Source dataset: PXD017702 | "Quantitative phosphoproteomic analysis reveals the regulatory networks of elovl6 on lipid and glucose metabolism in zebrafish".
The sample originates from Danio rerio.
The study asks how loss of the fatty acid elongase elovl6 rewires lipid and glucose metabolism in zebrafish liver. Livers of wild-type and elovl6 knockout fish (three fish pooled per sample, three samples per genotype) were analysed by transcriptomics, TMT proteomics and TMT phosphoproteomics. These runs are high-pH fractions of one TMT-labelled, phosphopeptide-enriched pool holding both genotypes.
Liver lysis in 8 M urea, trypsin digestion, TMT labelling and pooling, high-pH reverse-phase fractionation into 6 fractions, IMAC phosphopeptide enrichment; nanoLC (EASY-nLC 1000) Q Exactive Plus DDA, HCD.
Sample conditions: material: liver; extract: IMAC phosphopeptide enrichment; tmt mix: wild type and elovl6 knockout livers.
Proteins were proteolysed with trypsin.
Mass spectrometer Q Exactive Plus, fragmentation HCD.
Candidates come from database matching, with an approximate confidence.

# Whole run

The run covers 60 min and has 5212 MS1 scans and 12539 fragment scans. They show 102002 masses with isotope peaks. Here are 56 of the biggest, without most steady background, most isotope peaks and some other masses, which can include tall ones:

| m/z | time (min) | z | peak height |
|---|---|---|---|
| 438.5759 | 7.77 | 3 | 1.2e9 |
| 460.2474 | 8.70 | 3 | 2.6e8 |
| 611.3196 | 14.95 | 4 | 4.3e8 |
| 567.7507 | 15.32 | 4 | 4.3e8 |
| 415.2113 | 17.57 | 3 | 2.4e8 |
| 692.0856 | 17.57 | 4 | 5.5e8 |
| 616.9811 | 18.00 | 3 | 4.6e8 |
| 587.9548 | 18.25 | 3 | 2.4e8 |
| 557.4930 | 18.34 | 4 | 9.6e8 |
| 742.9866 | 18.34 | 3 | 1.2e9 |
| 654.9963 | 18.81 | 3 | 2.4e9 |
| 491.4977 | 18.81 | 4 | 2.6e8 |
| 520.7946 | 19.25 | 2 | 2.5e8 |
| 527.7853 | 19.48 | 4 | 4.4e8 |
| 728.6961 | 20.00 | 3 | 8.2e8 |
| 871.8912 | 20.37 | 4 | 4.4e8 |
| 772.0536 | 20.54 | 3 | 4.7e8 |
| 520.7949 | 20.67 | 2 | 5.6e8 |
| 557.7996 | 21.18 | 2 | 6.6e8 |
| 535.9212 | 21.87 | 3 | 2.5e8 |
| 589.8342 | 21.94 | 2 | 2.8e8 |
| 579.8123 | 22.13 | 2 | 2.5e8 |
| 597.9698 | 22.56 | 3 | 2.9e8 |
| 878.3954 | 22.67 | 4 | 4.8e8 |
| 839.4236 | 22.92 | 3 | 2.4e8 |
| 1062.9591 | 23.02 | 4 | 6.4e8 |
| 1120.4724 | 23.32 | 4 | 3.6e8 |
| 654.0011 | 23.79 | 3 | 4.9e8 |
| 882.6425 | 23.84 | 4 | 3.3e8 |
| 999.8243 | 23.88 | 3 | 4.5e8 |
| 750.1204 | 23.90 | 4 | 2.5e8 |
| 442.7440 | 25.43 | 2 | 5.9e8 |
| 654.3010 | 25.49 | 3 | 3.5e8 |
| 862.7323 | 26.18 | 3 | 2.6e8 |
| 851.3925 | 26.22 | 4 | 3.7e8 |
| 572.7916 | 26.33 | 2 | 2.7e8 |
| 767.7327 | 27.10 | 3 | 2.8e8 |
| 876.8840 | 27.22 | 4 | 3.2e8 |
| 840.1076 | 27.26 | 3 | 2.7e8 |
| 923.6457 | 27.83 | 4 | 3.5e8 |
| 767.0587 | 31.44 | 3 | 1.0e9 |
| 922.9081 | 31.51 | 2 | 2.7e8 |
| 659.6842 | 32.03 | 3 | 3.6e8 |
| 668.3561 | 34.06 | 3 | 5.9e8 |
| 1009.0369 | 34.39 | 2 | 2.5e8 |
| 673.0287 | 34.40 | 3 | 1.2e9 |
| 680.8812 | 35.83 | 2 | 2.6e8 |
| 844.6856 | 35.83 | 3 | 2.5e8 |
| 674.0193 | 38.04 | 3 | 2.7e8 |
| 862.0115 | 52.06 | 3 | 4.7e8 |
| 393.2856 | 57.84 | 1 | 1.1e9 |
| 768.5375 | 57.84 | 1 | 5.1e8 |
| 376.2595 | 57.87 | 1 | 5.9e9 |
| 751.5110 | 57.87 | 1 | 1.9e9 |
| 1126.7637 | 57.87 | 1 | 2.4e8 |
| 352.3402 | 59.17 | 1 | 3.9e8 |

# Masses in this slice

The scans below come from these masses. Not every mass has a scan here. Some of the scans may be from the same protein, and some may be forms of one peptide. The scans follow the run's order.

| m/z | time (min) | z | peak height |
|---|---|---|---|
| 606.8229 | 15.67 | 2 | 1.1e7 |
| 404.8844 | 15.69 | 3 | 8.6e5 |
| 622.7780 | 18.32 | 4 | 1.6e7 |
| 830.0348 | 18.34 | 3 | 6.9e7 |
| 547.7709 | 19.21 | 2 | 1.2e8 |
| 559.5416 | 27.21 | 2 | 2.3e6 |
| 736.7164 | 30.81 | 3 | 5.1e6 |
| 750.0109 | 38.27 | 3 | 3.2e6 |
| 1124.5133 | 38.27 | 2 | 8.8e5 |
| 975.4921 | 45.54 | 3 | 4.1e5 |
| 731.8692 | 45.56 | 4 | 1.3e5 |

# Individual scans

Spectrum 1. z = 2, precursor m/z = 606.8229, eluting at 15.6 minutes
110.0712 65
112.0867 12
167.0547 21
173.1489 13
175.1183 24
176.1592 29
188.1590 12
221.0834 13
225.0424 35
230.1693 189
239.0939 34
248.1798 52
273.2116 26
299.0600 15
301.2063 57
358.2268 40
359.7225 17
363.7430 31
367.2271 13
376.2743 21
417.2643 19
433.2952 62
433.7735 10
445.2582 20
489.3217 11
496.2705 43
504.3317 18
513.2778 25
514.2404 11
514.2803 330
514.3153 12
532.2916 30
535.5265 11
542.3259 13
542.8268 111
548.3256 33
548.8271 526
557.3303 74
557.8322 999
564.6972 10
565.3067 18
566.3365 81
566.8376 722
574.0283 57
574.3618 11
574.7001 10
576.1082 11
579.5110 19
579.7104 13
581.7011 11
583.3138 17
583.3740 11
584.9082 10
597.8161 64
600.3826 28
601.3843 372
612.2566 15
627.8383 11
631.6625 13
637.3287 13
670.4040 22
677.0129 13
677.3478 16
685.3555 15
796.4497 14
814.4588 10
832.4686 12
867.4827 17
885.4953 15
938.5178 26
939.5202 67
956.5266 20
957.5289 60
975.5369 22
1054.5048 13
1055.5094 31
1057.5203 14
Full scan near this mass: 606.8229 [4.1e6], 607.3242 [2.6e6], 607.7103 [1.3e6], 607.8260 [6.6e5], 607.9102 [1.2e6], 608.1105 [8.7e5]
Top hit: (tmt)-AGSS(ph)PAGK(tmt) 98%
From: 26S proteasome non-ATPase regulatory subunit 1 (psmd1, F1QK93)
Assigned peaks:
| m/z | ion |
|---|---|
| 376.2743 | y1 |
| 433.2952 | y2 |
| 504.3317 | y3 |
| 601.3843 | y4 |
| 301.2063 | b1 |
| 358.2268 | b2 |
| 445.2582 | b3 |
| 612.2566 | b4 |
| 583.3740 | y4-H2O |
| 670.4040 | y5-H3PO4 |
| 814.4588 | y7-H3PO4 |
| 514.2803 | b4-H3PO4 |
| 273.2116 | a1 |
| 417.2643 | a3 |
| 557.8322 | precursor-H3PO4^2+ |
| 597.8161 | precursor-H2O^2+ |
| 230.1693 | tag ion |

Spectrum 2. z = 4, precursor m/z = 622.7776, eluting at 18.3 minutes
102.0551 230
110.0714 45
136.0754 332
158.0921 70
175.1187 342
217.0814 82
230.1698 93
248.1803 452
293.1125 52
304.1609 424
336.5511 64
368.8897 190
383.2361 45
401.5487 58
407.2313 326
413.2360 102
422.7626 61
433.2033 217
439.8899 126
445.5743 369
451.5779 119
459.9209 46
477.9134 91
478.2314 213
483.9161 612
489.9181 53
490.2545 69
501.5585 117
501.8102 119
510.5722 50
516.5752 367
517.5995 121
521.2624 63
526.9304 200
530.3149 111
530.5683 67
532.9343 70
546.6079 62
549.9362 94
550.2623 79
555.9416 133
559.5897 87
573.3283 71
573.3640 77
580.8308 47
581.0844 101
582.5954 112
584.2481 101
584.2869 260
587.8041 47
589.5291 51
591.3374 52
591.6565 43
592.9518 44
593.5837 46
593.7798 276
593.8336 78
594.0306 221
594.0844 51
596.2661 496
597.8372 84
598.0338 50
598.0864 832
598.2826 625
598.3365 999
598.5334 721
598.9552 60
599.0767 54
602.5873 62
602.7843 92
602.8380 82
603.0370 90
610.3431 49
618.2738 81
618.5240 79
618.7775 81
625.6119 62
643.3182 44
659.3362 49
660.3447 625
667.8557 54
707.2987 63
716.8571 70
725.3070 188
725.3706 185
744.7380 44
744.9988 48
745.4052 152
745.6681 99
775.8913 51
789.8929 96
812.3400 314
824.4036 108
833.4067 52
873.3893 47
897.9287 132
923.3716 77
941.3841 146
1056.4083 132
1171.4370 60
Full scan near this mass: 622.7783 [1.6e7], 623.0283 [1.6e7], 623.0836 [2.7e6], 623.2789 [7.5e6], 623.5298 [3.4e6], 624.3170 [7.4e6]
Top hit: (tmt)-K(tmt)YRES(ph)DDDESEYEER 99%
From: RNA demethylase ALKBH5 (alkbh5, Q08BA6)
Assigned peaks:
| m/z | ion |
|---|---|
| 175.1187 | y1 |
| 304.1609 | y2 |
| 433.2033 | y3 |
| 596.2661 | y4 |
| 725.3070 | y5 |
| 812.3400 | y6 |
| 941.3841 | y7 |
| 1056.4083 | y8 |
| 1171.4370 | y9 |
| 401.5487 | b5^3+ |
| 659.3362 | b6^2+ |
| 439.8899 | b6^3+ |
| 478.2314 | b7^3+ |
| 516.5752 | b8^3+ |
| 559.5897 | b9^3+ |
| 158.0921 | y1-NH3 |
| 707.2987 | y5-H2O |
| 923.3716 | y7-H2O |
| 610.3431 | b6-H3PO4^2+ |
| 667.8557 | b7-H3PO4^2+ |
| 725.3706 | b8-H3PO4^2+ |
| 789.8929 | b9-H3PO4^2+ |
| 833.4067 | b10-H3PO4^2+ |
| 873.3893 | b10-H2O^2+ |
| 897.9287 | b11-H3PO4^2+ |
| 598.2826 | precursor-H3PO4^4+ |
| 618.2738 | precursor-H2O^4+ |
| 618.5240 | precursor-NH3^4+ |
| 102.0551 | E immonium |
| 136.0754 | Y immonium |
| 230.1698 | tag ion |
| 598.5334 | precursor-H3PO4^4+ M+1 |
| 618.7775 | precursor-NH3^4+ M+1 |

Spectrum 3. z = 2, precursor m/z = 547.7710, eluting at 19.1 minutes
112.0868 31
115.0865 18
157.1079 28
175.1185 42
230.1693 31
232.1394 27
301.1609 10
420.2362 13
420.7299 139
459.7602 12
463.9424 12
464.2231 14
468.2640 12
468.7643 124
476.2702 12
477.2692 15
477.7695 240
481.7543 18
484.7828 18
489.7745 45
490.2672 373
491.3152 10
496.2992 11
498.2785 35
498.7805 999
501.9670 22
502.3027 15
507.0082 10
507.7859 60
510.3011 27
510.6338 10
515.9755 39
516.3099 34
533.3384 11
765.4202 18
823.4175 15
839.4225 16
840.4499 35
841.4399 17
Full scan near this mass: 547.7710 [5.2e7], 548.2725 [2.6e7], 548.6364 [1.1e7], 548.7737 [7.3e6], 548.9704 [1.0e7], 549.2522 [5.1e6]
Top hit: no reliable match

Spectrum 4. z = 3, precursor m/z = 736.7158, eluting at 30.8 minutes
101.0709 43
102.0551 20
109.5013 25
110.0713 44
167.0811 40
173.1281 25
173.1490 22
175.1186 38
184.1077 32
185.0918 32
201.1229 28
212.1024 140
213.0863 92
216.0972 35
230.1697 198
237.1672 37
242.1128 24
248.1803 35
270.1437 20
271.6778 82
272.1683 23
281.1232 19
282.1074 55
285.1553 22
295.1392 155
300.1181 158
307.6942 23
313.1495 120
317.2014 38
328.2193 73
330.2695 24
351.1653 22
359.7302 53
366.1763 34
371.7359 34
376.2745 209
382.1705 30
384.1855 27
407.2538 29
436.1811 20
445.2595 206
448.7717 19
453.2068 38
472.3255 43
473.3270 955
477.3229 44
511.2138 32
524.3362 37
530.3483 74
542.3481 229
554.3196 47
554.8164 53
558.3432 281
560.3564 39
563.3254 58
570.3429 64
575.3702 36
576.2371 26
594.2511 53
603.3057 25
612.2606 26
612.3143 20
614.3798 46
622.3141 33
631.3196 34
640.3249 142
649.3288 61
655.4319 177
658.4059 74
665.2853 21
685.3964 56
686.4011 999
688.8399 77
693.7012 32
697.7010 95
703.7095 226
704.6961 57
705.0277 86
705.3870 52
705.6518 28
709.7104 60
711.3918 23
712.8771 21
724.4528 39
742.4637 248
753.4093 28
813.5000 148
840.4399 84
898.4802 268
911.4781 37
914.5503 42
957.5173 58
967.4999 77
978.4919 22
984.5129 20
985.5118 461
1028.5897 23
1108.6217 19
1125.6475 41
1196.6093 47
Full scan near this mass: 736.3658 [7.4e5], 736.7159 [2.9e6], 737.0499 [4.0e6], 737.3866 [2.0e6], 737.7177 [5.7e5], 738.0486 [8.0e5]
Top hit: (tmt)-SQIQPDSPNTASLS(ph)PK(tmt) 99%
From: Transcriptional regulator Kaiso isoform X1 (zbtb33, A0ACD6B5A9)
Assigned peaks:
| m/z | ion |
|---|---|
| 376.2745 | y1 |
| 473.3270 | y2 |
| 237.1672 | y2^2+ |
| 640.3249 | y3 |
| 753.4093 | y4 |
| 840.4399 | y5 |
| 911.4781 | y6 |
| 612.3143 | y9^2+ |
| 631.3196 | y15^3+ |
| 317.2014 | b1 |
| 445.2595 | b2 |
| 558.3432 | b3 |
| 686.4011 | b4 |
| 898.4802 | b6 |
| 985.5118 | b7 |
| 1196.6093 | b9 |
| 542.3481 | y3-H3PO4 |
| 622.3141 | y3-H2O |
| 271.6778 | y3-H3PO4^2+ |
| 655.4319 | y4-H3PO4 |
| 328.2193 | y4-H3PO4^2+ |
| 742.4637 | y5-H3PO4 |
| 371.7359 | y5-H3PO4^2+ |
| 813.5000 | y6-H3PO4 |
| 407.2538 | y6-H3PO4^2+ |
| 914.5503 | y7-H3PO4 |
| 1028.5897 | y8-H3PO4 |
| 1125.6475 | y9-H3PO4 |
| 563.3254 | y9-H3PO4^2+ |
| 603.3057 | y9-H2O^2+ |
| 712.8771 | y12-H3PO4^2+ |
| 967.4999 | b7-H2O |
| 530.3483 | a3 |
| 658.4059 | a4 |
| 957.5173 | a7 |
| 167.0811 | internal-SP-H2O |
| 173.1281 | internal-SL-CO |
| 184.1077 | internal-PN-CO |
| 185.0918 | internal-SP |
| 201.1229 | internal-SL |
| 212.1024 | internal-PN |
| 213.0863 | internal-PD |
| 216.0972 | internal-NT |
| 282.1074 | internal-PDS-H2O |
| 295.1392 | internal-PNT-H2O |
| 300.1181 | internal-PDS |
| 313.1495 | internal-PNT |
| 384.1855 | internal-PNTA |
| 511.2138 | internal-PDSPN |
| 612.2606 | internal-PDSPNT |
| 101.0709 | Q immonium |
| 230.1697 | tag ion |

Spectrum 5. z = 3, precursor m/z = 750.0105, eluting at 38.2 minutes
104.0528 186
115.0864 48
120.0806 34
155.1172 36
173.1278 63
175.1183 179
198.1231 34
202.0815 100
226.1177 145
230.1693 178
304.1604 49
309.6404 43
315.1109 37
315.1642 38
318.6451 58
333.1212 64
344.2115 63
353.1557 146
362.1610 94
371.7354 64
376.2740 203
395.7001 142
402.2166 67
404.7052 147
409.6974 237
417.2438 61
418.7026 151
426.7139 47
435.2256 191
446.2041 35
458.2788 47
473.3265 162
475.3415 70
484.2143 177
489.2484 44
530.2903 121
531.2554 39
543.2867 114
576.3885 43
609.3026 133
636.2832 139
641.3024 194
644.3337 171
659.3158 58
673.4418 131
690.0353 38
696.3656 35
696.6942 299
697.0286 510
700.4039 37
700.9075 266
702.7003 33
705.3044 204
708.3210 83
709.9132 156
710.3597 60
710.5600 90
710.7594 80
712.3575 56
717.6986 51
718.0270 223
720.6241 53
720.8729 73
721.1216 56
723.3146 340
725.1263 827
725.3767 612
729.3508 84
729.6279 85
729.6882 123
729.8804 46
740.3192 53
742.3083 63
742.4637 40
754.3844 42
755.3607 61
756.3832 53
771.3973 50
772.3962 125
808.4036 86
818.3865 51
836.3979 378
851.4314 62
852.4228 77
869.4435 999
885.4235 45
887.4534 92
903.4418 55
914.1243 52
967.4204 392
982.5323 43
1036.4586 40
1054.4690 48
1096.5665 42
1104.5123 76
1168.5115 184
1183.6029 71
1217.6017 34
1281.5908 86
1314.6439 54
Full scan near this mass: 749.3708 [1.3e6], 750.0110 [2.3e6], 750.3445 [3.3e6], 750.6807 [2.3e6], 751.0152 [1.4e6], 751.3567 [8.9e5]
Top hit: (tmt)-GDSM(ox)SIMSNLPQTGS(ph)LER 95%
From: non-specific serine/threonine protein kinase (mink1, A0A8M9QDG2)
Assigned peaks:
| m/z | ion |
|---|---|
| 175.1183 | y1 |
| 304.1604 | y2 |
| 417.2438 | y3 |
| 742.3083 | y6 |
| 967.4204 | y8 |
| 484.2143 | y8^2+ |
| 402.2166 | b2 |
| 489.2484 | b3 |
| 636.2832 | b4 |
| 723.3146 | b5 |
| 836.3979 | b6 |
| 1054.4690 | b8 |
| 1168.5115 | b9 |
| 1281.5908 | b10 |
| 543.2867 | y5-H3PO4 |
| 644.3337 | y6-H3PO4 |
| 772.3962 | y7-H3PO4 |
| 869.4435 | y8-H3PO4 |
| 435.2256 | y8-H3PO4^2+ |
| 982.5323 | y9-H3PO4 |
| 1096.5665 | y10-H3PO4 |
| 1183.6029 | y11-H3PO4 |
| 1314.6439 | y12-H3PO4 |
| 659.3158 | b5-CH4SO |
| 705.3044 | b5-H2O |
| 818.3865 | b6-H2O |
| 903.4418 | b7-CH4SO |
| 1036.4586 | b8-H2O |
| 1104.5123 | b9-CH4SO |
| 1217.6017 | b10-CH4SO |
| 808.4036 | a6 |
| 315.1109 | internal-MSN-H2O |
| 315.1642 | internal-SNL |
| 333.1212 | internal-MSN |
| 446.2041 | internal-IMSN |
| 104.0528 | M immonium |
| 230.1693 | tag ion |

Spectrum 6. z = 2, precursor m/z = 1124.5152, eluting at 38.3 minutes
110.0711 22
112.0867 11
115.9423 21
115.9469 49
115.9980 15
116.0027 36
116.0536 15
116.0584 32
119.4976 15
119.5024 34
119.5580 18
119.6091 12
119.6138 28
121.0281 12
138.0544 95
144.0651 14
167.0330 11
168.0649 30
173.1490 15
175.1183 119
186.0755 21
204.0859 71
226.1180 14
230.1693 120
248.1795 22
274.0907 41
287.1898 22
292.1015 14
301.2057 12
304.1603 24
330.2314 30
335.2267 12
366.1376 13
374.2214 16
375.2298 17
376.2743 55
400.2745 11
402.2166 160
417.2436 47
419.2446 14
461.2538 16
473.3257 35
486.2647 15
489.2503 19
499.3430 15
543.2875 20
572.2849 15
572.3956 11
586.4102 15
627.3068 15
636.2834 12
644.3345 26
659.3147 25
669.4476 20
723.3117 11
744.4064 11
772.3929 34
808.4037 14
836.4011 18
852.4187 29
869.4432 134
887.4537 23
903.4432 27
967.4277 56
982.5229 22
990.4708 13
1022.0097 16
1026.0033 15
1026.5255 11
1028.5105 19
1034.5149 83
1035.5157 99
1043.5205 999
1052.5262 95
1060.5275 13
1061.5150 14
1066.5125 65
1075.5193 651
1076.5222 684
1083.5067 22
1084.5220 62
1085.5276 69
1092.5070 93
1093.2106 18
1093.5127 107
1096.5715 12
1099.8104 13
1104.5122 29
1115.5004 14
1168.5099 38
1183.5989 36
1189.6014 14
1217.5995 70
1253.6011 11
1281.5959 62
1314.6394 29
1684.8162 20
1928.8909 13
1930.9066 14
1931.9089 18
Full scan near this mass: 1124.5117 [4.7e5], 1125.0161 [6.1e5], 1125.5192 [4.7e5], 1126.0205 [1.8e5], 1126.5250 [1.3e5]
Same neutral mass as scan 5, in a different charge state and at about the same time. The peaks in common include scan 5's b4, b5, b6, b9, b10, y1, y2 and y3.
Top hit: (tmt)-GDSM(ox)SIMSNLPQTGS(ph)LER 98%
From: non-specific serine/threonine protein kinase (mink1, A0A8M9QDG2)
Assigned peaks:
| m/z | ion |
|---|---|
| 175.1183 | y1 |
| 304.1603 | y2 |
| 417.2436 | y3 |
| 287.1898 | b1 |
| 402.2166 | b2 |
| 489.2503 | b3 |
| 636.2834 | b4 |
| 723.3117 | b5 |
| 836.4011 | b6 |
| 1168.5099 | b9 |
| 1281.5959 | b10 |
| 486.2647 | y4-H3PO4 |
| 543.2875 | y5-H3PO4 |
| 644.3345 | y6-H3PO4 |
| 772.3929 | y7-H3PO4 |
| 869.4432 | y8-H3PO4 |
| 982.5229 | y9-H3PO4 |
| 1096.5715 | y10-H3PO4 |
| 1183.5989 | y11-H3PO4 |
| 1314.6394 | y12-H3PO4 |
| 572.2849 | b4-CH4SO |
| 659.3147 | b5-CH4SO |
| 903.4432 | b7-CH4SO |
| 990.4708 | b8-CH4SO |
| 1104.5122 | b9-CH4SO |
| 1217.5995 | b10-CH4SO |
| 374.2214 | a2 |
| 461.2538 | a3 |
| 808.4037 | a6 |
| 1253.6011 | a10 |
| 1075.5193 | precursor-H3PO4^2+ |
| 1092.5070 | precursor-CH4SO^2+ |
| 1115.5004 | precursor-H2O^2+ |
| 112.0867 | R-NH3 immonium |
| 230.1693 | tag ion |

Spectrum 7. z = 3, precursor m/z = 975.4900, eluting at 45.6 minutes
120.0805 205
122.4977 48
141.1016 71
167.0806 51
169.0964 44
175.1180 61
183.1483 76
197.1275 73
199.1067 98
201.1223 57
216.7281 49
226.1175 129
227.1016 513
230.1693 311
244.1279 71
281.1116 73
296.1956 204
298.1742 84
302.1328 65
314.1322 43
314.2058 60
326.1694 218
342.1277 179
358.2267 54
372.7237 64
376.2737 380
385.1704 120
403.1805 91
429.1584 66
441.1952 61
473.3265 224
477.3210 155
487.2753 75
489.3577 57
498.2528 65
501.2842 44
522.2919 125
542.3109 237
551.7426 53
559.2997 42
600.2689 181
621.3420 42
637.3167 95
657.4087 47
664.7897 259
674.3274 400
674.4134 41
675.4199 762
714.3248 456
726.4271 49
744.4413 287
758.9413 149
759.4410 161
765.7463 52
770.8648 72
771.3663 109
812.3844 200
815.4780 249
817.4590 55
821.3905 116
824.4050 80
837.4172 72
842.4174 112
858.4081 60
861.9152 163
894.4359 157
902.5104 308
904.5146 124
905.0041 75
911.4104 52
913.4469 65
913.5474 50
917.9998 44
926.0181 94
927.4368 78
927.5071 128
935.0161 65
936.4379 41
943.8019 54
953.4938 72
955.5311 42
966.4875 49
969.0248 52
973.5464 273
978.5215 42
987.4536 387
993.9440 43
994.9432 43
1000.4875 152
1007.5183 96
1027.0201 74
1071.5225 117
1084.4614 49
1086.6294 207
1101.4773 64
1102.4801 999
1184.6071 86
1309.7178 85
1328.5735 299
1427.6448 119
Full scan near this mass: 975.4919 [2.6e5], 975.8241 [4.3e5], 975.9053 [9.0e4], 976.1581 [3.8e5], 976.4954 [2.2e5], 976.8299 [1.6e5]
Top hit: (tmt)-QSNDPSEDPEVITVLASAS(ph)PTTK(tmt) 99%
From: Zinc finger protein 407 (znf407, A0AC58HIS2)
Assigned peaks:
| m/z | ion |
|---|---|
| 376.2737 | y1 |
| 477.3210 | y2 |
| 675.4199 | y4 |
| 842.4174 | y5 |
| 913.4469 | y6 |
| 1000.4875 | y7 |
| 1071.5225 | y8 |
| 1184.6071 | y9 |
| 358.2267 | b1 |
| 559.2997 | b3 |
| 674.3274 | b4 |
| 858.4081 | b6 |
| 987.4536 | b7 |
| 1102.4801 | b8 |
| 1328.5735 | b10 |
| 1427.6448 | b11 |
| 657.4087 | y4-H2O |
| 744.4413 | y5-H3PO4 |
| 824.4050 | y5-H2O |
| 372.7237 | y5-H3PO4^2+ |
| 815.4780 | y6-H3PO4 |
| 902.5104 | y7-H3PO4 |
| 973.5464 | y8-H3PO4 |
| 487.2753 | y8-H3PO4^2+ |
| 1086.6294 | y9-H3PO4 |
| 1084.4614 | b8-H2O |
| 199.1067 | internal-PT |
| 201.1223 | internal-TV |
| 227.1016 | internal-PE |
| 296.1956 | internal-VIT-H2O |
| 314.1322 | internal-PSE |
| 314.2058 | internal-VIT |
| 326.1694 | internal-PEV |
| 342.1277 | internal-EDP |
| 429.1584 | internal-DPSE |
| 441.1952 | internal-DPEV |
| 230.1693 | tag ion |

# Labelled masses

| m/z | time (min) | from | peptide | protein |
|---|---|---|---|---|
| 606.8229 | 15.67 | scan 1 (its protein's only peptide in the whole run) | (tmt)-AGSS(ph)PAGK(tmt) | psmd1 (rests on one peptide) |
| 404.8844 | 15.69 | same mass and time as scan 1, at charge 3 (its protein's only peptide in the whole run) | (tmt)-AGSS(ph)PAGK(tmt) | psmd1 (rests on one peptide) |
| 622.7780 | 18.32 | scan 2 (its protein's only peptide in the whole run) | (tmt)-K(tmt)YRES(ph)DDDESEYEER | alkbh5 (rests on one peptide) |
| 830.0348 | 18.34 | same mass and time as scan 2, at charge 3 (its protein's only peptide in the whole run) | (tmt)-K(tmt)YRES(ph)DDDESEYEER | alkbh5 (rests on one peptide) |
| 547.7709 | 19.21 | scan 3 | no label | - |
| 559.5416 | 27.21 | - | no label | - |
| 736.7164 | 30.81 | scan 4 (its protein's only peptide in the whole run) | (tmt)-SQIQPDSPNTASLS(ph)PK(tmt) | zbtb33 (rests on one peptide) |
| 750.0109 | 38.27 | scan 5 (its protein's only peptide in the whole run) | (tmt)-GDSM(ox)SIMSNLPQTGS(ph)LER | mink1 (rests on one peptide) |
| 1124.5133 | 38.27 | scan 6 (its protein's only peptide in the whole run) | (tmt)-GDSM(ox)SIMSNLPQTGS(ph)LER | mink1 (rests on one peptide) |
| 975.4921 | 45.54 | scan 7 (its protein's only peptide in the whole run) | (tmt)-QSNDPSEDPEVITVLASAS(ph)PTTK(tmt) | znf407 (rests on one peptide) |
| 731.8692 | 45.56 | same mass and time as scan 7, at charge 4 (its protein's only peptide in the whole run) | (tmt)-QSNDPSEDPEVITVLASAS(ph)PTTK(tmt) | znf407 (rests on one peptide) |